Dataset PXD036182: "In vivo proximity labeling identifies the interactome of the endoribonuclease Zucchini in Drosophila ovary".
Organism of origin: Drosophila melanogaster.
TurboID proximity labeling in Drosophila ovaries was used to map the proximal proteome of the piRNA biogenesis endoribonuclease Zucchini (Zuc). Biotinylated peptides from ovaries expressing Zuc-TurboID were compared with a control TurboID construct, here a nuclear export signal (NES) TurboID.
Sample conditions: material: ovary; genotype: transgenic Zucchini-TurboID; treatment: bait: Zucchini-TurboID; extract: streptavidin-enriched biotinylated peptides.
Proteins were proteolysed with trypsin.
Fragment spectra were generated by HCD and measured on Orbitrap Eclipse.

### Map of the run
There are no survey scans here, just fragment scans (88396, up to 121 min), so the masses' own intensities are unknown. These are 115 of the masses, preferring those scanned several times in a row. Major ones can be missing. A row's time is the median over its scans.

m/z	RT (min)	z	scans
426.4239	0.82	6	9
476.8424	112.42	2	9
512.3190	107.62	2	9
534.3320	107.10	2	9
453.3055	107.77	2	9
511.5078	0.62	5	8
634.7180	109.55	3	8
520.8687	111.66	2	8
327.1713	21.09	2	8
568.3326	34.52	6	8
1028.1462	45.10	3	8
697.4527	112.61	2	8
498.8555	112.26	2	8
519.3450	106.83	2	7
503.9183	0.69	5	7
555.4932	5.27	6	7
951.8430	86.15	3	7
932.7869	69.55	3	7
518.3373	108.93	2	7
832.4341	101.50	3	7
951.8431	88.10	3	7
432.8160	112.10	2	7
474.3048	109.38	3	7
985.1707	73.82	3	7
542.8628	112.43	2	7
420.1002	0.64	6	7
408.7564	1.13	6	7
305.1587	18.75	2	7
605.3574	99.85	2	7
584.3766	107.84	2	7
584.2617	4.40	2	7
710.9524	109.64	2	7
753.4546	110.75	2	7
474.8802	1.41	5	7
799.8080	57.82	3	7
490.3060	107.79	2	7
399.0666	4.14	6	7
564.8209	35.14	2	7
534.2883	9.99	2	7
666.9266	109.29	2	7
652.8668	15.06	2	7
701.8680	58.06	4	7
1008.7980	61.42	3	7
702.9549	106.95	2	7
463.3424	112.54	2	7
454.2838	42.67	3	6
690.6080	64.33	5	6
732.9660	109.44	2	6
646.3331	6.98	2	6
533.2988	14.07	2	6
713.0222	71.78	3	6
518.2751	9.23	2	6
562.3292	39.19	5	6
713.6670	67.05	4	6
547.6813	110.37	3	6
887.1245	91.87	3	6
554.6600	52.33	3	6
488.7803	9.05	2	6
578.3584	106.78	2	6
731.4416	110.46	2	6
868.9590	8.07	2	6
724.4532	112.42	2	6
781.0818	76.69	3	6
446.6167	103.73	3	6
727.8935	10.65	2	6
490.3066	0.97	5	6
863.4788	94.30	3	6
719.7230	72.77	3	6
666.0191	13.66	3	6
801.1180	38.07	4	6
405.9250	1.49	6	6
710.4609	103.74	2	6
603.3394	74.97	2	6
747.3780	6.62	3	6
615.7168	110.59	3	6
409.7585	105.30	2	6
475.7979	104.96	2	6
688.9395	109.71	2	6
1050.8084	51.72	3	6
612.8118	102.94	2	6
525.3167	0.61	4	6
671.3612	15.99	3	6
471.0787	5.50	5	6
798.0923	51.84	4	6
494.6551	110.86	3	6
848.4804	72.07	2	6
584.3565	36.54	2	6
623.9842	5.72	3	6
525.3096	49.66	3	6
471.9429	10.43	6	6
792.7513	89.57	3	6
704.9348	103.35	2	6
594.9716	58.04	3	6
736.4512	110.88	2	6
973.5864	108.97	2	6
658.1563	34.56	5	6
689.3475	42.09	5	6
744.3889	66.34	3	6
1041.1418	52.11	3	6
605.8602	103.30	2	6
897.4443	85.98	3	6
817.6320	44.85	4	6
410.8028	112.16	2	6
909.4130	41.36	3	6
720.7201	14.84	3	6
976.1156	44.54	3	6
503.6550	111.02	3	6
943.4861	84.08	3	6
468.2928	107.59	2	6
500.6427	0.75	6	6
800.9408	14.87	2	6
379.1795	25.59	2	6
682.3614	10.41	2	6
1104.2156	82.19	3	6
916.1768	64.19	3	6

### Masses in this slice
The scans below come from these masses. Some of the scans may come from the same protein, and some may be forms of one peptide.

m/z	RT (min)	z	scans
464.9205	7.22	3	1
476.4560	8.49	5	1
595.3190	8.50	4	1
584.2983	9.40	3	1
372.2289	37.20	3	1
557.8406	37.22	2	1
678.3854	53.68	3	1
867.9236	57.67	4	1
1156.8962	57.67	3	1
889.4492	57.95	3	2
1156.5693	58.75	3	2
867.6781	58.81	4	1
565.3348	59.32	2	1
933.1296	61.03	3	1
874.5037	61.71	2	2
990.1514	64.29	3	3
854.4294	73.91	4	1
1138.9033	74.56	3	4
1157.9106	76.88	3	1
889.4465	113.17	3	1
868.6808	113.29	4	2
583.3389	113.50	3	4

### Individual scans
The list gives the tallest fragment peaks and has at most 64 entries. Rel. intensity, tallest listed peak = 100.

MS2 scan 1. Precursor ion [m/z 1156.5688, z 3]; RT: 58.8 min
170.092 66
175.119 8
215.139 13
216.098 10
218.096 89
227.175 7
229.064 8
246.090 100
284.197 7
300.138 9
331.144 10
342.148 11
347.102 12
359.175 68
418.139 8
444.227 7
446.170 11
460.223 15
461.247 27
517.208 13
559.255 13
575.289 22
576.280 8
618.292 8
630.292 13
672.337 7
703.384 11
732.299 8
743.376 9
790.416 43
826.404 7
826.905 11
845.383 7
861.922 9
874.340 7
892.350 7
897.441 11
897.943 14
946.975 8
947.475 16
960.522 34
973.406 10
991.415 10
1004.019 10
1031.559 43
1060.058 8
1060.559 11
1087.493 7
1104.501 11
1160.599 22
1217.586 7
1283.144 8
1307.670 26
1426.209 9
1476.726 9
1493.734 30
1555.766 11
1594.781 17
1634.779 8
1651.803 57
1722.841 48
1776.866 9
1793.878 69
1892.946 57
Best match: NMITGTSQADC[Carbamidomethyl]AVLIVAAGTGEFEAGISKNGQTR, 99%
Protein: Elongation factor 1-alpha 1 (eEF1alpha1, P08736) (or a close relative)
Fragment assignments:
175.119 → y1
215.139 → int(IT)
216.098 → int(SQ)
218.096 → a2
227.175 → int(LI)
229.064 → b2-NH3
246.090 → b2
284.197 → int(AVL)
331.144 → int(C[Carbamidomethyl]AV)
342.148 → b3-NH3
347.102 → int(ADC[Carbamidomethyl])
359.175 → b3
418.139 → int(ADC[Carbamidomethyl]A)
444.227 → int(C[Carbamidomethyl]AVL)
446.170 → int(DC[Carbamidomethyl]AV)
460.223 → b4
461.247 → y4
575.289 → y5
618.292 → b6
703.384 → y6
790.416 → y7
826.404 → y16^2
826.905 → y16^2 13C
861.922 → y17^2
897.441 → y18^2
897.943 → y18^2 13C
946.975 → y19^2
947.475 → y19^2 13C
960.522 → y9
1031.559 → y10
1060.058 → y21^2
1060.559 → y21^2 13C
1160.599 → y11
1307.670 → y12
1493.734 → y14
1594.781 → y15
1634.779 → y16-NH3
1651.803 → y16
1722.841 → y17
1776.866 → y18-NH3
1793.878 → y18
1892.946 → y19

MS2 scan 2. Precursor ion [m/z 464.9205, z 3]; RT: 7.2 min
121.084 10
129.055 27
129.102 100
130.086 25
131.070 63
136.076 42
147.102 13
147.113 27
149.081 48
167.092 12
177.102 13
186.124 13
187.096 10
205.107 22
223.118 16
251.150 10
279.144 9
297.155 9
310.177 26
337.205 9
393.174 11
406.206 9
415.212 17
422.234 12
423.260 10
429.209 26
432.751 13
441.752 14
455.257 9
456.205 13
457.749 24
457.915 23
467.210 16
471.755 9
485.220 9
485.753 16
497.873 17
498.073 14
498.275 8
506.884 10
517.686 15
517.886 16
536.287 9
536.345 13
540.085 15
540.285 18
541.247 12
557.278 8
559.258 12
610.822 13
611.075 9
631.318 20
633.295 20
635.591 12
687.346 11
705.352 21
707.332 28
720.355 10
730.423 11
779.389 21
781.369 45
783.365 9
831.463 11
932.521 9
Best match: SGKSTTTGHLIYK, 99%
Protein: Elongation factor 1-alpha 1 (eEF1alpha1, P08736) (or a close relative)
Fragment assignments:
129.102 → y1-H2O
130.086 → y1-NH3
136.076 → imm. Y
147.113 → y1
310.177 → y2
337.205 → y5^2
423.260 → y3
429.209 → b9^2
485.753 → b10^2
536.345 → y4
720.355 → b8
730.423 → y6
932.521 → y8

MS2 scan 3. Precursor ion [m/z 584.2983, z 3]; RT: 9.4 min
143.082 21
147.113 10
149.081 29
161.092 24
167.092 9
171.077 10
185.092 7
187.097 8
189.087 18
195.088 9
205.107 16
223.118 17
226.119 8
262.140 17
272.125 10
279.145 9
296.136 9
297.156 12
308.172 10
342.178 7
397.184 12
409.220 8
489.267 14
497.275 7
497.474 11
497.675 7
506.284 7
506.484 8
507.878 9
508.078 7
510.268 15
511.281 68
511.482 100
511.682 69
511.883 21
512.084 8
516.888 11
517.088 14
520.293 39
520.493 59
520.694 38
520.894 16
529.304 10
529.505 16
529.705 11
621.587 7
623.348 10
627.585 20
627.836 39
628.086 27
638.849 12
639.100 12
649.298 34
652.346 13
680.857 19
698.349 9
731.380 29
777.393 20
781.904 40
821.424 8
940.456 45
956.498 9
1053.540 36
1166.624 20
Best match: STTTGHLIYKC[Carbamidomethyl]GGIDK, 99%
Protein: Elongation factor 1-alpha 1 (eEF1alpha1, P08736) (or a close relative)
Fragment assignments:
147.113 → y1
161.092 → a2
171.077 → b2-H2O
189.087 → b2
262.140 → y2
272.125 → b3-H2O
296.136 → int(TGH)
308.172 → int(GHL)
397.184 → int(TTGH)
409.220 → int(TGHL)
489.267 → y5
649.298 → y6
652.346 → y11^2
680.857 → y12^2
698.349 → b7
731.380 → y13^2
777.393 → y7
781.904 → y14^2
940.456 → y8
1053.540 → y9
1166.624 → y10

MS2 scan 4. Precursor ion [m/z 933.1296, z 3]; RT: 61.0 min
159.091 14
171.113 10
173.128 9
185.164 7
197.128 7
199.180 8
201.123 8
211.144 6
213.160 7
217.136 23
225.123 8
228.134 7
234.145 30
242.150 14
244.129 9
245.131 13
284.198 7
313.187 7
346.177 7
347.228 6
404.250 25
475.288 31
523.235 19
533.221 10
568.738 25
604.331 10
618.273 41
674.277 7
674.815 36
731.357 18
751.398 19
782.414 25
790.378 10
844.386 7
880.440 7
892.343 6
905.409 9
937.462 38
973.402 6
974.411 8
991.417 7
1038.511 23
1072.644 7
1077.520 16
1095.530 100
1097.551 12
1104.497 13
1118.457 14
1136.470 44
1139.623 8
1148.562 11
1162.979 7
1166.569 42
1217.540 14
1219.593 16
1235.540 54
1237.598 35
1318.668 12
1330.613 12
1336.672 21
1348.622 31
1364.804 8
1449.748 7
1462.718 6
Best match: MITGTSQADC[Carbamidomethyl]AVLIVAAGTGEFEAGISK, 99%
Protein: Elongation factor 1-alpha 1 (eEF1alpha1, P08736) (or a close relative)
Fragment assignments:
171.113 → int(AV)
173.128 → int(IS-CO)
185.164 → int(VL-CO)
201.123 → int(IS)
213.160 → int(VL)
217.136 → a2
234.145 → y2
242.150 → int(VAA)
245.131 → b2
284.198 → int(AVL)
346.177 → b3
347.228 → y3
404.250 → y4
475.288 → y5
604.331 → y6
751.398 → y7
790.378 → b8
880.440 → y8
905.409 → b9
937.462 → y9
1038.511 → y10
1077.520 → y11-H2O
1095.530 → y11
1118.457 → b11-H2O
1136.470 → b11
1148.562 → y12-H2O
1166.569 → y12
1219.593 → y13-H2O
1235.540 → b12
1237.598 → y13
1318.668 → y14-H2O
1330.613 → b13-H2O
1336.672 → y14
1348.622 → b13
1449.748 → y15

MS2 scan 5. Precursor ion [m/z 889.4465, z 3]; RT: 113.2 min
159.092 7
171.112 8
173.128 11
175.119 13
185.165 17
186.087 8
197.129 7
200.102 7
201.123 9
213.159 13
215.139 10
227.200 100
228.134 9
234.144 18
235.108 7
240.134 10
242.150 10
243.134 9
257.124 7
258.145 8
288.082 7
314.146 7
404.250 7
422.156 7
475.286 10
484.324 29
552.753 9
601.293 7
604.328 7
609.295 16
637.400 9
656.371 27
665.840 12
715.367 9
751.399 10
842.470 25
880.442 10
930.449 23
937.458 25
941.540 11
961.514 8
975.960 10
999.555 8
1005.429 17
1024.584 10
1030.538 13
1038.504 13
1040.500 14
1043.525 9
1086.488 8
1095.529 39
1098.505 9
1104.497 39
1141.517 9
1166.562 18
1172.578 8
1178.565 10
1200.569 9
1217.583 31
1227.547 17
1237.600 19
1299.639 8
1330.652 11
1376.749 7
Relative to scan 4, the neutral mass is about 131.05 Da lighter. The peaks in common include scan 4's y6, y7, y8, y9, y10, y11, y12 and y13. Moved by the same mass: that scan's b11 to 1005.429 (b10 here), b12 to 1104.497 (b11 here), b13 to 1217.583 (b12 here).
Best match: ITGTSQADC[Carbamidomethyl]AVLIVAAGTGEFEAGISK, 99%
Protein: Elongation factor 1-alpha 1 (eEF1alpha1, P08736) (or a close relative)
Fragment assignments:
197.129 → b2-H2O
200.102 → int(AAG)
215.139 → b2
234.144 → y2
240.134 → int(GIS-H2O)
242.150 → int(VAA)
258.145 → int(GIS)
404.250 → y4
475.286 → y5
604.328 → y6
751.399 → y7
880.442 → y8
937.458 → y9
1005.429 → b10
1038.504 → y10
1086.488 → b11-H2O
1095.529 → y11
1104.497 → b11
1166.562 → y12
1200.569 → b12-NH3
1217.583 → b12
1237.600 → y13
1330.652 → b13

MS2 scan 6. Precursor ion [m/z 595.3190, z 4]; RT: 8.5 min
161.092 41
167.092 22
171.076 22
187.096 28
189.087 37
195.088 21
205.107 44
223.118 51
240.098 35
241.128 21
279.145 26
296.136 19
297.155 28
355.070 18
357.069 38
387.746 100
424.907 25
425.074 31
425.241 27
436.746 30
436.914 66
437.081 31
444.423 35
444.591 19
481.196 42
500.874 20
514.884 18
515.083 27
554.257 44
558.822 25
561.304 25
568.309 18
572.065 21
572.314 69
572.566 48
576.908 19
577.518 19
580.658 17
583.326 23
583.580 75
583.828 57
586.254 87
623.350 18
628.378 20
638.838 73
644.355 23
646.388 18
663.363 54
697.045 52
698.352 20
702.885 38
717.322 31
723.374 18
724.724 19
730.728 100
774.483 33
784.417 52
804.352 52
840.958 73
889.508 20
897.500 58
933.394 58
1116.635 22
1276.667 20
Against scan 3, this peptide measures about 627.37 Da heavier. Recurring here: scan 3's b2 and b7. Moved by the same mass: scan 3's y1 to 774.483 (y6 here), y2 to 889.508 (y7 here), y5 to 1116.635 (y10 here), y6 to 1276.667 (y11 here).
Best match: STTTGHLIYKC[Carbamidomethyl]GGIDKRTIEK, 99%
Protein: Elongation factor 1-alpha 1 (eEF1alpha1, P08736) (or a close relative)
Fragment assignments:
161.092 → a2
171.076 → b2-H2O
189.087 → b2
296.136 → int(TGH)
387.746 → y6^2
436.746 → y7-NH3^2
558.822 → y10^2
628.378 → y5-H2O
638.838 → y11^2
644.355 → y16^3
646.388 → y5
663.363 → y17^3
697.045 → y18^3
698.352 → b7
702.885 → y12^2
730.728 → y19^3
774.483 → y6
784.417 → y13^2
840.958 → y14^2
889.508 → y7
897.500 → y15^2
1116.635 → y10
1276.667 → y11

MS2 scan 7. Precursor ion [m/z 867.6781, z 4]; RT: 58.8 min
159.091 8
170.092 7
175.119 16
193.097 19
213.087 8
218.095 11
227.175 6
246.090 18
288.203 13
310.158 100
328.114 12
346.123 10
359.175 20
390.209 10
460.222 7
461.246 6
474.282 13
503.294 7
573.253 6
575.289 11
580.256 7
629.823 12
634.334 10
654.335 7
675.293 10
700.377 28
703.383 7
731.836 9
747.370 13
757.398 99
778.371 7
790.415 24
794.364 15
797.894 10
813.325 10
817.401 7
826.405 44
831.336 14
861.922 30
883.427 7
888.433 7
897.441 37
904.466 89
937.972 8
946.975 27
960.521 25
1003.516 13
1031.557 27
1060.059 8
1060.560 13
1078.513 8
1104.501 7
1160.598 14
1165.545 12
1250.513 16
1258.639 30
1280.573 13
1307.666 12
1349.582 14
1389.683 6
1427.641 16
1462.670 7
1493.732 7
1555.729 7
The same neutral mass as scan 1, at another charge and at about the same time. The peaks in common include scan 1's y11, y12, y14, y16^2, y17^2, y18^2, y19^2 and y21^2.
Best match: NMITGTSQADC[Carbamidomethyl]AVLIVAAGTGEFEAGISKNGQTR, 99%
Protein: Elongation factor 1-alpha 1 (eEF1alpha1, P08736) (or a close relative)
Fragment assignments:
175.119 → y1
218.095 → a2
227.175 → int(LI)
246.090 → b2
359.175 → b3
460.222 → b4
461.246 → y4
575.289 → y5
654.335 → y12^2
703.383 → y6
747.370 → y14^2
790.415 → y7
797.894 → y15^2
817.401 → y16-H2O^2
826.405 → y16^2
861.922 → y17^2
888.433 → y18-H2O^2
897.441 → y18^2
937.972 → y19-H2O^2
946.975 → y19^2
960.521 → y9
1003.516 → y20^2
1031.557 → y10
1060.059 → y21^2
1060.560 → y21^2 13C
1160.598 → y11
1250.513 → b12
1307.666 → y12
1349.582 → b13
1462.670 → b14
1493.732 → y14

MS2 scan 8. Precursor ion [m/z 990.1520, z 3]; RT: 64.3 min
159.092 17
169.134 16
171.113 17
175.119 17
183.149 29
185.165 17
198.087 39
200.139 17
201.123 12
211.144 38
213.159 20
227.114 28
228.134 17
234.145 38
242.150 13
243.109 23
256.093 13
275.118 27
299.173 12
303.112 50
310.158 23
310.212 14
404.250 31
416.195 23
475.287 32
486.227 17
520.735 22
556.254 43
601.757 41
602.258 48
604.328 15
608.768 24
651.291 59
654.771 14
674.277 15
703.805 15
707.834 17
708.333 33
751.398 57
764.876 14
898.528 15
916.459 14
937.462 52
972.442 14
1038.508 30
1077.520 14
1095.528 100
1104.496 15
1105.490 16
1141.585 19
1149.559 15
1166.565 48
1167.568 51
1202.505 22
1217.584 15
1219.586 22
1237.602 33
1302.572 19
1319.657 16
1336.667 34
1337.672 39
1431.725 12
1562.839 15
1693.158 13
Compared with scan 4, the neutral mass is about 171.07 Da heavier. Shared peaks include that scan's y6, y7, y9, y10, y11, y12, y13 and y14. Shifted by that mass: that scan's b2 to 416.195 (b3 here).
Best match: [Carbamidomethyl]-NMITGTSQADC[Carbamidomethyl]AVLIVAAGTGEFEAGISK, 75%
Protein: Elongation factor 1-alpha 1 (eEF1alpha1, P08736) (or a close relative), if the peptide is right
Fragment assignments:
171.113 → int(AV)
185.165 → int(VL-CO)
201.123 → int(IS)
213.159 → int(VL)
234.145 → y2
242.150 → int(VAA)
275.118 → a2
299.173 → int(VAAG)
303.112 → b2
404.250 → y4
416.195 → b3
475.287 → y5
556.254 → b5-H2O
604.328 → y6
751.398 → y7
937.462 → y9
1038.508 → y10
1077.520 → y11-H2O
1095.528 → y11
1166.565 → y12
1167.568 → y12 13C
1219.586 → y13-H2O
1237.602 → y13
1319.657 → y14-NH3
1336.667 → y14
1337.672 → y14 13C
1562.839 → y16

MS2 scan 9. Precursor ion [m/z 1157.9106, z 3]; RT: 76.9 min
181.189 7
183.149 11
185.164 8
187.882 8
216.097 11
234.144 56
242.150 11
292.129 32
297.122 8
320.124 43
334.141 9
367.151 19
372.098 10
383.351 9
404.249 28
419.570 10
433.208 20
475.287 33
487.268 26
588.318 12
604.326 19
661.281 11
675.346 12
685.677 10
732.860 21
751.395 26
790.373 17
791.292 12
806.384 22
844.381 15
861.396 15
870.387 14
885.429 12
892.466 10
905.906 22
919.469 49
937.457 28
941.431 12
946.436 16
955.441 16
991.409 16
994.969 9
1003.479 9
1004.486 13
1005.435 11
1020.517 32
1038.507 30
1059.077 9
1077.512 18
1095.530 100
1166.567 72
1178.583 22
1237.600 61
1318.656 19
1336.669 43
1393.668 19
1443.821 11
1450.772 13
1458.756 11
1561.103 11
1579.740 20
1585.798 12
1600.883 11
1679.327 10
Relative to scan 4, this peptide measures about 674.34 Da heavier. The peaks in common include scan 4's y6, y7, y9, y10, y11, y12, y13 and y14. Moved by the same mass: that scan's b2 to 919.469 (b7 here), b3 to 1020.517 (b8 here), b9 to 1579.740 (b14 here).
Best match: [Carbamidomethyl]-DFIKNMITGTSQADC[Carbamidomethyl]AVLIVAAGTGEFEAGISK, 65%
Protein: Elongation factor 1-alpha 1 (eEF1alpha1, P08736) (or a close relative), if the peptide is right
Fragment assignments:
216.097 → int(SQ)
234.144 → y2
242.150 → int(VAA)
292.129 → a2
320.124 → b2
334.141 → int(GEF)
404.249 → y4
433.208 → b3
475.287 → y5
487.268 → int(IKNM)
604.326 → y6
675.346 → b5
732.860 → b13^2
751.395 → y7
790.373 → b14^2
806.384 → b6
870.387 → b15^2
905.906 → b16^2
919.469 → b7
937.457 → y9
946.436 → b17-H2O^2
955.441 → b17^2
1020.517 → b8
1038.507 → y10
1077.512 → y11-H2O
1095.530 → y11
1166.567 → y12
1178.583 → b10
1237.600 → y13
1318.656 → y14-H2O
1336.669 → y14
1393.668 → b12
1579.740 → b14

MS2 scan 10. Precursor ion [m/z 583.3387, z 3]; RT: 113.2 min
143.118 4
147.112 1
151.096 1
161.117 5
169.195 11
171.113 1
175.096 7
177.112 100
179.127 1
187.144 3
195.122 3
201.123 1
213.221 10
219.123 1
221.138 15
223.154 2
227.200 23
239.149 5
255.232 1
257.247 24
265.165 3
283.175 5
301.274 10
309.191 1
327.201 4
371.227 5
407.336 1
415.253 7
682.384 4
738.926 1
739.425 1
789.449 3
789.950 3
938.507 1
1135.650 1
Best match: GITIDIALWK[Trimethyl]FETAK, 35%
Protein: Elongation factor 1-alpha 1 (eEF1alpha1, P08736), if the peptide is right
Fragment assignments:
143.118 → a2
147.112 → y1
151.096 → y3-H2O^2
171.113 → b2
201.123 → y2-NH3
682.384 → y11^2
738.926 → y12^2
739.425 → y12^2 13C
789.449 → y13^2
789.950 → y13^2 13C
1135.650 → y9

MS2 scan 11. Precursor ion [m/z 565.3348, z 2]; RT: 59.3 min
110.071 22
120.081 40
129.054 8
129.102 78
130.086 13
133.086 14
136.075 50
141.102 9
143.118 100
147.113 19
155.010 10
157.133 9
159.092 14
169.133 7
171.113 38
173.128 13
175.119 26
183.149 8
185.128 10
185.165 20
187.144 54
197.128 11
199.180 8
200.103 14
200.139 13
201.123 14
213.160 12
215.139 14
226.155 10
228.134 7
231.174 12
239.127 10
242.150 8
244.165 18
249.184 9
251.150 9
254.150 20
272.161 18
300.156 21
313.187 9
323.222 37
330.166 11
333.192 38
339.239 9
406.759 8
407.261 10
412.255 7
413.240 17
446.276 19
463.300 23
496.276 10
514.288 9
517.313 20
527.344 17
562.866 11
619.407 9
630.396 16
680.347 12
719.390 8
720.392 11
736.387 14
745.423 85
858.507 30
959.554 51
Best match: GITIDIALWK, 99%
Protein: Elongation factor 1-alpha 1 (eEF1alpha1, P08736) (or a close relative)
Fragment assignments:
129.102 → y1-H2O
130.086 → y1-NH3
143.118 → a2
147.113 → y1
159.092 → imm. W
171.113 → b2
244.165 → a3
254.150 → b3-H2O
272.161 → b3
300.156 → int(DIA)
330.166 → int(TID)
333.192 → y2
413.240 → int(IDIA)
446.276 → y3
517.313 → y4
630.396 → y5
745.423 → y6
858.507 → y7
959.554 → y8

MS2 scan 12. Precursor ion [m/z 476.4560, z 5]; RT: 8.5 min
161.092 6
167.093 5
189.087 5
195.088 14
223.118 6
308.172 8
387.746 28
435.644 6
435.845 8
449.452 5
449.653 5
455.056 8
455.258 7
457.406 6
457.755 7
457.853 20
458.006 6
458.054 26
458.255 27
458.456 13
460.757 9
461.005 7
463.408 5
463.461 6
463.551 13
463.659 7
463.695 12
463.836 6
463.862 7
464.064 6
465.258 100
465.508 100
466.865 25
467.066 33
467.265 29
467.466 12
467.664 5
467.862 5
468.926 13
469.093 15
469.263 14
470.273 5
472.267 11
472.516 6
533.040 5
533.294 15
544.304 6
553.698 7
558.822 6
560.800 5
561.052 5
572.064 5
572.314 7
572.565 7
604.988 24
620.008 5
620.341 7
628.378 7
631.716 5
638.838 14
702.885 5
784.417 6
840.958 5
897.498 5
The same neutral mass as scan 6, in a different charge state and at about the same time. The peaks in common include that scan's b2, y6^2, y10^2, y11^2, y12^2, y13^2, y14^2 and y15^2.
Best match: STTTGHLIYKC[Carbamidomethyl]GGIDKRTIEK, 90%
Protein: Elongation factor 1-alpha 1 (eEF1alpha1, P08736) (or a close relative)
Fragment assignments:
161.092 → a2
189.087 → b2
387.746 → y6^2
468.926 → y12^3
469.263 → y12^3 13C
558.822 → y10^2
628.378 → y5-H2O
638.838 → y11^2
702.885 → y12^2
784.417 → y13^2
840.958 → y14^2
897.498 → y15^2

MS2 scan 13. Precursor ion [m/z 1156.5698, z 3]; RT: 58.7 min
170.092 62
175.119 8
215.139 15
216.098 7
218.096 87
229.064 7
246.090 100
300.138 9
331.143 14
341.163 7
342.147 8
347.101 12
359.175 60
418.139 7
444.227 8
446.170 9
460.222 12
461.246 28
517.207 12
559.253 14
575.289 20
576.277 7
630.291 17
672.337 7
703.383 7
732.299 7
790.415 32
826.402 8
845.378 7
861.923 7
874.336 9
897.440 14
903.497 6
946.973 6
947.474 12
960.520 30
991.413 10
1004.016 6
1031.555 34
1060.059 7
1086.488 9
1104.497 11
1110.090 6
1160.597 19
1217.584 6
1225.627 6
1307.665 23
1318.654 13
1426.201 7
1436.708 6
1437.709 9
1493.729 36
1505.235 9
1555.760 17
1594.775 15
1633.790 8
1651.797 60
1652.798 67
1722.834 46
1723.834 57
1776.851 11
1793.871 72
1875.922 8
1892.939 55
The same precursor as scan 1 and at about the same time. Shared peaks include scan 1's y16^2, y17, y17^2, y18, y18^2, y19, y19^2 and y21^2.
Best match: NMITGTSQADC[Carbamidomethyl]AVLIVAAGTGEFEAGISKNGQTR, 99%
Protein: Elongation factor 1-alpha 1 (eEF1alpha1, P08736) (or a close relative)
Fragment assignments:
175.119 → y1
215.139 → int(IT)
216.098 → int(SQ)
218.096 → a2
229.064 → b2-NH3
246.090 → b2
331.143 → int(C[Carbamidomethyl]AV)
341.163 → b3-H2O
342.147 → b3-NH3
347.101 → int(ADC[Carbamidomethyl])
359.175 → b3
418.139 → int(ADC[Carbamidomethyl]A)
444.227 → int(C[Carbamidomethyl]AVL)
446.170 → int(DC[Carbamidomethyl]AV)
460.222 → b4
461.246 → y4
575.289 → y5
703.383 → y6
790.415 → y7
826.402 → y16^2
861.923 → y17^2
897.440 → y18^2
903.497 → y8
946.973 → y19^2
947.474 → y19^2 13C
960.520 → y9
1031.555 → y10
1060.059 → y21^2
1160.597 → y11
1307.665 → y12
1436.708 → y13
1437.709 → y13 13C
1493.729 → y14
1594.775 → y15
1633.790 → y16-H2O
1651.797 → y16
1652.798 → y16 13C
1722.834 → y17
1723.834 → y17 13C
1776.851 → y18-NH3
1793.871 → y18
1875.922 → y19-NH3
1892.939 → y19

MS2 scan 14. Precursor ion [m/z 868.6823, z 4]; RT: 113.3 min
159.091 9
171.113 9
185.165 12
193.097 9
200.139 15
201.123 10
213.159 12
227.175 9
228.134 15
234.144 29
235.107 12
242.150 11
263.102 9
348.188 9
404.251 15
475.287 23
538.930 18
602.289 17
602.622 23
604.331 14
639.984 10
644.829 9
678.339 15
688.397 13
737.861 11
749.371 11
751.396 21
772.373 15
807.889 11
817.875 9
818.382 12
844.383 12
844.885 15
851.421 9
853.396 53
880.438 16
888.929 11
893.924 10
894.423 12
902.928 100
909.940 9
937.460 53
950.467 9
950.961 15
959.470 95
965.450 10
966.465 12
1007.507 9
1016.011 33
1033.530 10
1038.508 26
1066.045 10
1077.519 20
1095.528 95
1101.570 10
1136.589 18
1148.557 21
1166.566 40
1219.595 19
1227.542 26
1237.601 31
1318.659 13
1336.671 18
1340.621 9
Best match: no reliable match

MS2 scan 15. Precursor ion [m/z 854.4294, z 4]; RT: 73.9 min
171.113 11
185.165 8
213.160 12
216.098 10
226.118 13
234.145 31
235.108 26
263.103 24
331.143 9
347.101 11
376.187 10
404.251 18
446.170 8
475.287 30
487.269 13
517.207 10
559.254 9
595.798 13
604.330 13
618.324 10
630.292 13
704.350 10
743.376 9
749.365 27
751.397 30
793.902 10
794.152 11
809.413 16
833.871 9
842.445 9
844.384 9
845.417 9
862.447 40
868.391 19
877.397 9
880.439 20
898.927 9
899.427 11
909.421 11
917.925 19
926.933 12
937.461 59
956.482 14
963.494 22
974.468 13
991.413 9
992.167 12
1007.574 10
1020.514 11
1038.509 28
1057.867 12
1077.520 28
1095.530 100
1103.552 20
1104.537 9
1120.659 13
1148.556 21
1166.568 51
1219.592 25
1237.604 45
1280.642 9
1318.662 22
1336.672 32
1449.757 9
Compared with scan 4, this peptide measures about 617.32 Da heavier. Shared peaks include that scan's y7, y8, y9, y10, y11, y12, y13 and y15. Shifted by that mass: that scan's b2 to 862.447 (b7 here), b3 to 963.494 (b8 here).
Best match: DFIKNMITGTSQADC[Carbamidomethyl]AVLIVAAGTGEFEAGISK, 99%
Protein: Elongation factor 1-alpha 1 (eEF1alpha1, P08736) (or a close relative)
Fragment assignments:
171.113 → int(AV)
185.165 → int(VL-CO)
213.160 → int(VL)
216.098 → int(SQ)
234.145 → y2
235.108 → a2
263.103 → b2
331.143 → int(C[Carbamidomethyl]AV)
347.101 → int(ADC[Carbamidomethyl])
376.187 → b3
404.251 → y4
446.170 → int(DC[Carbamidomethyl]AV)
475.287 → y5
487.269 → int(IKNM)
595.798 → b11-H2O^2
604.330 → y6
618.324 → b5
704.350 → b13^2
749.365 → b6
751.397 → y7
845.417 → b7-NH3
862.447 → b7
868.391 → b16-H2O^2
877.397 → b16^2
880.439 → y8
917.925 → b17-H2O^2
926.933 → b17^2
937.461 → y9
963.494 → b8
974.468 → b18-H2O^2
1020.514 → b9
1038.509 → y10
1077.520 → y11-H2O
1095.530 → y11
1103.552 → b10-H2O
1104.537 → b10-NH3
1148.556 → y12-H2O
1166.568 → y12
1219.592 → y13-H2O
1237.604 → y13
1449.757 → y15

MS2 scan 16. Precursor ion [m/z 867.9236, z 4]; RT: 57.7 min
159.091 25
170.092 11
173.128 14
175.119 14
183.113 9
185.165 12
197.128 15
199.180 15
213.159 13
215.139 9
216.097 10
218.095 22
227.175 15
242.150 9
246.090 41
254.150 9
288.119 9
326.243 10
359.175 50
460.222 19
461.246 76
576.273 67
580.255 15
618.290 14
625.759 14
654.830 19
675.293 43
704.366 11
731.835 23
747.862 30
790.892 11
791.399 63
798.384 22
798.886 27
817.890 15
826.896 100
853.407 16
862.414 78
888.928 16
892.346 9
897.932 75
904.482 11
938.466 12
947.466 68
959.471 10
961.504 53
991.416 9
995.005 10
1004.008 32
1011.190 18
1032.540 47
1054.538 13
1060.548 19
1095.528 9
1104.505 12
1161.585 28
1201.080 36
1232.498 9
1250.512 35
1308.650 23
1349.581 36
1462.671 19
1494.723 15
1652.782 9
Against scan 13, the neutral mass is about 0.98 Da heavier. Recurring here: scan 13's b2, b3, b4, y1 and y4. Moved by the same mass: scan 13's y5 to 576.273, y6 to 704.366, y7 to 791.399, y8 to 904.482, y9 to 961.504.
Best match: NMITGTSQADC[Carbamidomethyl]AVLIVAAGTGEFEAGISKN[Deamidated]GQTR, 98%
Protein: Elongation factor 1-alpha 1 (eEF1alpha1, P08736) (or a close relative)
Fragment assignments:
175.119 → y1
185.165 → int(VL-CO)
197.128 → int(IT-H2O)
199.180 → int(LI-CO)
213.159 → int(VL)
215.139 → int(IT)
216.097 → int(SQ)
218.095 → a2
227.175 → int(LI)
242.150 → int(VAA)
246.090 → b2
288.119 → int(TGE)
326.243 → int(VLI)
359.175 → b3
460.222 → b4
461.246 → y4
576.273 → y5
618.290 → b6
654.830 → y12^2
704.366 → y6
747.862 → y14^2
791.399 → y7
798.384 → y15^2
798.886 → y15^2 13C
817.890 → y16-H2O^2
826.896 → y16^2
853.407 → y17-H2O^2
862.414 → y17^2
888.928 → y18-H2O^2
897.932 → y18^2
904.482 → y8
938.466 → y19-H2O^2
947.466 → y19^2
961.504 → y9
995.005 → y20-H2O^2
1004.008 → y20^2
1032.540 → y10
1060.548 → y21^2
1161.585 → y11
1232.498 → b12-H2O
1250.512 → b12
1308.650 → y12
1349.581 → b13
1462.671 → b14
1494.723 → y14
1652.782 → y16

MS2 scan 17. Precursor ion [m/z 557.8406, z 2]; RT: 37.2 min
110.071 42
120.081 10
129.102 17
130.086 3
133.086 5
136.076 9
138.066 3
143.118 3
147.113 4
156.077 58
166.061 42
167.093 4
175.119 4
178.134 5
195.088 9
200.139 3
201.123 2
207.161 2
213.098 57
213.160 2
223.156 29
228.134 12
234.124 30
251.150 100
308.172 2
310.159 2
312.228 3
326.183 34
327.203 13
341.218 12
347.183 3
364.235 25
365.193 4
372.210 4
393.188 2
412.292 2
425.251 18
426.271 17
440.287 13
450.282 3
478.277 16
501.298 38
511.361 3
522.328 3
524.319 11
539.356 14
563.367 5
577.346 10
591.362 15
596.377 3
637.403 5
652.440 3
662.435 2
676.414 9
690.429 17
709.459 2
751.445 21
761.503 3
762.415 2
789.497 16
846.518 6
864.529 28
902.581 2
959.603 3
Best match: IHINIVVIGH, 99%
Protein: Elongation factor 1-alpha 1 (eEF1alpha1, P08736) (or a close relative)
Fragment assignments:
110.071 → imm. H
138.066 → y1-H2O
156.077 → y1
195.088 → y2-H2O
200.139 → int(IN-CO)
213.098 → y2
213.160 → int(IV)
223.156 → a2
228.134 → int(IN)
251.150 → b2
308.172 → y3-H2O
312.228 → int(IVV)
326.183 → y3
327.203 → int(NIV)
341.218 → int(INI)
364.235 → b3
365.193 → int(HIN)
425.251 → y4
426.271 → int(NIVV)
440.287 → int(INIV)
450.282 → a4
478.277 → b4
501.298 → y9^2
524.319 → y5
563.367 → a5
591.362 → b5
637.403 → y6
662.435 → a6
690.429 → b6
751.445 → y7
761.503 → a7
789.497 → b7
864.529 → y8
902.581 → b8
959.603 → b9

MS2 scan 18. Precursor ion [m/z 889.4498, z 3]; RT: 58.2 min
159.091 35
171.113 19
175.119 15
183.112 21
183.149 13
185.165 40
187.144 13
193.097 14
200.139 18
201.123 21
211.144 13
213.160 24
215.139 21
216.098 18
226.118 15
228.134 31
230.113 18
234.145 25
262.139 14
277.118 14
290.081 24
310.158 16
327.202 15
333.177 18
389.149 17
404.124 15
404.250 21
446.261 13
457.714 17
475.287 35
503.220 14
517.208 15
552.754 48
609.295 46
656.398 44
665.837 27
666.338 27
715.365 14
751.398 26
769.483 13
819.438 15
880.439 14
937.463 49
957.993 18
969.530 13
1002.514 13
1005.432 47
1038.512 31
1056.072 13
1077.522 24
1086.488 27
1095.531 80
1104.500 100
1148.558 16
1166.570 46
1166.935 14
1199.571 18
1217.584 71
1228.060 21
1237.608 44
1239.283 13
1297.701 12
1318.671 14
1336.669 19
Same precursor as scan 5, but 55 min earlier. The peaks in common include scan 5's y5, y7, y8, y9, y10, y11, y12 and y13.
Best match: ITGTSQADC[Carbamidomethyl]AVLIVAAGTGEFEAGISK, 99%
Protein: Elongation factor 1-alpha 1 (eEF1alpha1, P08736) (or a close relative)
Fragment assignments:
171.113 → int(AV)
183.112 → int(IS-H2O)
185.165 → int(VL-CO)
187.144 → a2
201.123 → int(IS)
213.160 → int(VL)
215.139 → b2
216.098 → int(SQ)
230.113 → int(AGT)
234.145 → y2
277.118 → int(EF)
404.250 → y4
475.287 → y5
751.398 → y7
880.439 → y8
937.463 → y9
1005.432 → b10
1038.512 → y10
1077.522 → y11-H2O
1086.488 → b11-H2O
1095.531 → y11
1104.500 → b11
1148.558 → y12-H2O
1166.570 → y12
1199.571 → b12-H2O
1217.584 → b12
1237.608 → y13
1318.671 → y14-H2O
1336.669 → y14

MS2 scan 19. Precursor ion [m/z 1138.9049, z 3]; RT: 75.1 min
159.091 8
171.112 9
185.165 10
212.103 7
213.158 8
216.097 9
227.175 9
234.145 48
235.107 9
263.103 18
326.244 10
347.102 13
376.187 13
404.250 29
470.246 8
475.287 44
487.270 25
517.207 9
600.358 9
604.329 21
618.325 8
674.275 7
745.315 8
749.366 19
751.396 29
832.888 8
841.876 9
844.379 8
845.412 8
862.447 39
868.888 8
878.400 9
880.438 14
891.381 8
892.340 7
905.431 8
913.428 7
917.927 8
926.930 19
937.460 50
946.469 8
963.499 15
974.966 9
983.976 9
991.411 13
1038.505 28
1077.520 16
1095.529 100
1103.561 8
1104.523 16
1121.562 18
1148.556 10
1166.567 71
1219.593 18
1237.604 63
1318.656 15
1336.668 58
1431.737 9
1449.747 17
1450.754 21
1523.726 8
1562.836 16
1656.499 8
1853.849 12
The same neutral mass as scan 15, in a different charge state. Recurring here: that scan's y7, y8, y9, y10, y11, y12, y13 and y15.
Best match: DFIKNMITGTSQADC[Carbamidomethyl]AVLIVAAGTGEFEAGISK, 99%
Protein: Elongation factor 1-alpha 1 (eEF1alpha1, P08736) (or a close relative)
Fragment assignments:
171.112 → int(AV)
185.165 → int(VL-CO)
213.158 → int(VL)
216.097 → int(SQ)
227.175 → int(LI)
234.145 → y2
235.107 → a2
263.103 → b2
326.244 → int(VLI)
347.102 → int(ADC[Carbamidomethyl])
376.187 → b3
404.250 → y4
475.287 → y5
487.270 → int(IKNM)
604.329 → y6
618.325 → b5
749.366 → b6
751.396 → y7
841.876 → b15^2
845.412 → b7-NH3
862.447 → b7
868.888 → b16-NH3^2
880.438 → y8
917.927 → b17-H2O^2
926.930 → b17^2
937.460 → y9
946.469 → b8-NH3
963.499 → b8
974.966 → b18-NH3^2
1038.505 → y10
1077.520 → y11-H2O
1095.529 → y11
1103.561 → b10-H2O
1121.562 → b10
1148.556 → y12-H2O
1166.567 → y12
1219.593 → y13-H2O
1237.604 → y13
1318.656 → b12-H2O
1336.668 → b12
1431.737 → y15-H2O
1449.747 → y15
1450.754 → y15 13C
1562.836 → y16

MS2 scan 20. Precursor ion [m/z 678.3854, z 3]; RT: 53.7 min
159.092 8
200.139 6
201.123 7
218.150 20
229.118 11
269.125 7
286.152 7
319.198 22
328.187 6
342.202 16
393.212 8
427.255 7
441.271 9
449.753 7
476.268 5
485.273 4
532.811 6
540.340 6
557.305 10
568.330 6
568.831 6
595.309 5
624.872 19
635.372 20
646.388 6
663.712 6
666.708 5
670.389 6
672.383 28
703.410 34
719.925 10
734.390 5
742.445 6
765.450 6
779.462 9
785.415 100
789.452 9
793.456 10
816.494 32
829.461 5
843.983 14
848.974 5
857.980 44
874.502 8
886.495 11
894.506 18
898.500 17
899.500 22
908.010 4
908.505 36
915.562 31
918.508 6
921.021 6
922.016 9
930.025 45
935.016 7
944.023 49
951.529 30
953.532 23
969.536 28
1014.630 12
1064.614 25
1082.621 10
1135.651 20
Best match: ERGITIDIALWK[Trimethyl]FETAK, 90%
Protein: Elongation factor 1-alpha 1 (eEF1alpha1, P08736)
Fragment assignments:
159.092 → imm. W
200.139 → y2-H2O
201.123 → y2-NH3
218.150 → y2
229.118 → int(ID)
269.125 → b2-NH3
286.152 → b2
319.198 → y3
342.202 → int(IDI)
393.212 → b7^2
449.753 → b8^2
476.268 → y7^2
485.273 → b9^2
532.811 → y8^2
557.305 → b5
568.330 → y9^2
568.831 → y9^2 13C
595.309 → y5
624.872 → y10^2
635.372 → y16^3
670.389 → b6
672.383 → precursor-H2O^3
719.925 → b12^2
765.450 → y6
785.415 → b7
789.452 → y13^2
793.456 → b13^2
848.974 → b14-H2O^2
857.980 → b14^2
874.502 → y15^2
898.500 → b8
899.500 → b15-H2O^2
908.505 → b15^2
935.016 → b16-H2O^2
944.023 → b16^2
951.529 → y7
969.536 → b9
1064.614 → y8
1082.621 → b10
1135.651 → y9

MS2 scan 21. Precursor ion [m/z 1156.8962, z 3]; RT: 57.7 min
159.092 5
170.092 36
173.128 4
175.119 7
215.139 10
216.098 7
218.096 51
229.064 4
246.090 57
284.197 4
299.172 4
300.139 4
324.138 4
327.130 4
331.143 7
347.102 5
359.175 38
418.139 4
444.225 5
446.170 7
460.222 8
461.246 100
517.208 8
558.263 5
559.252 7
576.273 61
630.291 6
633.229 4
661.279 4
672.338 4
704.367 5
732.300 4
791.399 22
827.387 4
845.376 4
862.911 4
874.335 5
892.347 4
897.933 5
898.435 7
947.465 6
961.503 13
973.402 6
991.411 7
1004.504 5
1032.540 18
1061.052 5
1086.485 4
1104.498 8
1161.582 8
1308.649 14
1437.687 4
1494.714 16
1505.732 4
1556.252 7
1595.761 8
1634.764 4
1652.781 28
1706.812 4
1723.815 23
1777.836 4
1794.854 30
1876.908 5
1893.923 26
Same neutral mass as scan 16, at another charge and at about the same time. Shared peaks include scan 16's y9, y10, y11, y12, y14, y16, y18^2 and y19^2.
Best match: NMITGTSQADC[Carbamidomethyl]AVLIVAAGTGEFEAGISKN[Deamidated]GQTR, 98%
Protein: Elongation factor 1-alpha 1 (eEF1alpha1, P08736) (or a close relative)
Fragment assignments:
175.119 → y1
215.139 → int(IT)
216.098 → int(SQ)
218.096 → a2
229.064 → b2-NH3
246.090 → b2
284.197 → int(AVL)
299.172 → int(VAAG)
331.143 → int(C[Carbamidomethyl]AV)
347.102 → int(ADC[Carbamidomethyl])
359.175 → b3
418.139 → int(ADC[Carbamidomethyl]A)
444.225 → int(C[Carbamidomethyl]AVL)
446.170 → int(DC[Carbamidomethyl]AV)
460.222 → b4
461.246 → y4
558.263 → y5-H2O
576.273 → y5
704.367 → y6
791.399 → y7
897.933 → y18^2
898.435 → y18^2 13C
947.465 → y19^2
961.503 → y9
1032.540 → y10
1161.582 → y11
1308.649 → y12
1437.687 → y13
1494.714 → y14
1595.761 → y15
1634.764 → y16-H2O
1652.781 → y16
1723.815 → y17
1777.836 → y18-NH3
1794.854 → y18
1876.908 → y19-NH3
1893.923 → y19

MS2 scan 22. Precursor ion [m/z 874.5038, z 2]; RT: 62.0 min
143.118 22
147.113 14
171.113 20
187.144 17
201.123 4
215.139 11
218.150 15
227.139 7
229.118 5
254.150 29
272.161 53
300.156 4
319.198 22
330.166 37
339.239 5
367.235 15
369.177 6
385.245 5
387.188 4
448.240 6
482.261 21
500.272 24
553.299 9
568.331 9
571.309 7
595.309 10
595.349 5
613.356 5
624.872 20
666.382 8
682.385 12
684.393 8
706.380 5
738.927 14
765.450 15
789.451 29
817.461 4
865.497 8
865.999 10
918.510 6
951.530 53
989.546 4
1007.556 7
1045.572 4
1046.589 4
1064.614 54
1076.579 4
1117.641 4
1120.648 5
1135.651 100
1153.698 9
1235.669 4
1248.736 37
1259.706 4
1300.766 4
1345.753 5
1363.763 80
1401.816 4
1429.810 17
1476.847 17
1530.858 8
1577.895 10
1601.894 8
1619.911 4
Against scan 20, the neutral mass is about 285.14 Da lighter. The peaks in common include that scan's y5, y6, y7, y8, y9, y9^2, y10^2 and y13^2. Shifted by that mass: that scan's b5 to 272.161 (b3 here), b6 to 385.245 (b4 here), b7 to 500.272 (b5 here), b8 to 613.356 (b6 here), b9 to 684.393 (b7 here).
Best match: GITIDIALWK[Trimethyl]FETAK, 90%
Protein: Elongation factor 1-alpha 1 (eEF1alpha1, P08736)
Fragment assignments:
143.118 → a2
147.113 → y1
171.113 → b2
187.144 → int(IT-CO)
201.123 → y2-NH3
215.139 → int(IT)
218.150 → y2
229.118 → int(ID)
254.150 → b3-H2O
272.161 → b3
300.156 → int(DIA)
319.198 → y3
330.166 → int(TID)
367.235 → b4-H2O
385.245 → b4
448.240 → y4
482.261 → b5-H2O
500.272 → b5
568.331 → y9^2
595.309 → y5
595.349 → b6-H2O
613.356 → b6
624.872 → y10^2
666.382 → b7-H2O
682.385 → y11^2
684.393 → b7
738.927 → y12^2
765.450 → y6
789.451 → y13^2
865.497 → precursor-H2O^2
865.999 → precursor-H2O^2 13C
951.530 → y7
1064.614 → y8
1117.641 → y9-H2O
1135.651 → y9
1153.698 → b10
1248.736 → y10
1300.766 → b11
1345.753 → y11-H2O
1363.763 → y11
1401.816 → a12
1429.810 → b12
1476.847 → y12
1530.858 → b13
1577.895 → y13
1601.894 → b14

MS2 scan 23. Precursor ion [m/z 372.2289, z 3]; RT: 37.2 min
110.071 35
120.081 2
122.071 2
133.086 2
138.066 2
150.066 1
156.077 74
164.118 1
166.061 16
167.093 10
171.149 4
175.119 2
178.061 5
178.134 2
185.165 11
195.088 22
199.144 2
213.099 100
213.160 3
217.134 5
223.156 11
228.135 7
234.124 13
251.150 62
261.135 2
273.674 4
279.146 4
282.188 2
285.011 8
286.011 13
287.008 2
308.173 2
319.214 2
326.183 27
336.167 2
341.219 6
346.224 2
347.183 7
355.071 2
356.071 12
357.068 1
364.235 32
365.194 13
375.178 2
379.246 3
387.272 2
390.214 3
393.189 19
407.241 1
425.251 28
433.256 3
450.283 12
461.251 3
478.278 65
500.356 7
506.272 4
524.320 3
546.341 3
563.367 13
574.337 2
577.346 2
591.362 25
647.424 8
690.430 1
The same neutral mass as scan 17, at another charge and at about the same time. Shared peaks include scan 17's b4, b5, b6, y1, y2, y3, y4 and y5.
Best match: IHINIVVIGH, 99%
Protein: Elongation factor 1-alpha 1 (eEF1alpha1, P08736) (or a close relative)
Fragment assignments:
110.071 → imm. H
138.066 → y1-H2O
156.077 → y1
171.149 → int(VV-CO)
185.165 → int(IV-CO)
195.088 → y2-H2O
199.144 → int(VV)
213.099 → y2
213.160 → int(IV)
223.156 → a2
228.135 → int(IN)
251.150 → b2
308.173 → y3-H2O
326.183 → y3
341.219 → int(INI)
346.224 → b3-H2O
364.235 → b3
365.194 → int(HIN)
407.241 → y4-H2O
425.251 → y4
450.283 → a4
461.251 → b4-NH3
478.278 → b4
524.320 → y5
563.367 → a5
574.337 → b5-NH3
591.362 → b5
690.430 → b6

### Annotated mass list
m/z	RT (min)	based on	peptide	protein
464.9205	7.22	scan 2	SGKSTTTGHLIYK	eEF1alpha1 (or a close relative)
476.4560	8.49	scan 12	STTTGHLIYKC[Carbamidomethyl]GGIDKRTIEK	eEF1alpha1 (or a close relative)
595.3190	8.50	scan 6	STTTGHLIYKC[Carbamidomethyl]GGIDKRTIEK	eEF1alpha1 (or a close relative)
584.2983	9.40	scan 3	STTTGHLIYKC[Carbamidomethyl]GGIDK	eEF1alpha1 (or a close relative)
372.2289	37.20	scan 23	IHINIVVIGH	eEF1alpha1 (or a close relative)
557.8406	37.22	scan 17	IHINIVVIGH	eEF1alpha1 (or a close relative)
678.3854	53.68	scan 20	ERGITIDIALWK[Trimethyl]FETAK	eEF1alpha1
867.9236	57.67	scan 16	NMITGTSQADC[Carbamidomethyl]AVLIVAAGTGEFEAGISKN[Deamidated]GQTR	eEF1alpha1 (or a close relative)
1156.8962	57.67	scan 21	NMITGTSQADC[Carbamidomethyl]AVLIVAAGTGEFEAGISKN[Deamidated]GQTR	eEF1alpha1 (or a close relative)
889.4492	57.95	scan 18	ITGTSQADC[Carbamidomethyl]AVLIVAAGTGEFEAGISK	eEF1alpha1 (or a close relative)
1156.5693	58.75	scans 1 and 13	NMITGTSQADC[Carbamidomethyl]AVLIVAAGTGEFEAGISKNGQTR	eEF1alpha1 (or a close relative)
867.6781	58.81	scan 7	NMITGTSQADC[Carbamidomethyl]AVLIVAAGTGEFEAGISKNGQTR	eEF1alpha1 (or a close relative)
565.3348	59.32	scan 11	GITIDIALWK	eEF1alpha1 (or a close relative)
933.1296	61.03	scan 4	MITGTSQADC[Carbamidomethyl]AVLIVAAGTGEFEAGISK	eEF1alpha1 (or a close relative)
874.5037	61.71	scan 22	GITIDIALWK[Trimethyl]FETAK	eEF1alpha1
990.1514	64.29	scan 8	[Carbamidomethyl]-NMITGTSQADC[Carbamidomethyl]AVLIVAAGTGEFEAGISK (uncertain)	eEF1alpha1 (or a close relative), if the peptide is right
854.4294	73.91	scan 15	DFIKNMITGTSQADC[Carbamidomethyl]AVLIVAAGTGEFEAGISK	eEF1alpha1 (or a close relative)
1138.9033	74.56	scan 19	DFIKNMITGTSQADC[Carbamidomethyl]AVLIVAAGTGEFEAGISK	eEF1alpha1 (or a close relative)
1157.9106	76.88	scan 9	[Carbamidomethyl]-DFIKNMITGTSQADC[Carbamidomethyl]AVLIVAAGTGEFEAGISK (uncertain)	eEF1alpha1 (or a close relative), if the peptide is right
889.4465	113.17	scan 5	ITGTSQADC[Carbamidomethyl]AVLIVAAGTGEFEAGISK	eEF1alpha1 (or a close relative)
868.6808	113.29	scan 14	not assigned	-
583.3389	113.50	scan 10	GITIDIALWK[Trimethyl]FETAK (only a guess)	eEF1alpha1, if the peptide is right

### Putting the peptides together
- Scans 1, 2, 3, 4, 5, 6, 7, 11, 12, 13, 15, 16, 17, 18, 19, 20, 21, 22 and 23: 11 peptides of Elongation factor 1-alpha 1 (eEF1alpha1, P08736). These scans cover residues 6-15, 18-41, 68-84 and 97-134 of its 463 residues. 9 of the peptides could also come from a close relative. Scans 8, 9 and 10 may belong here too.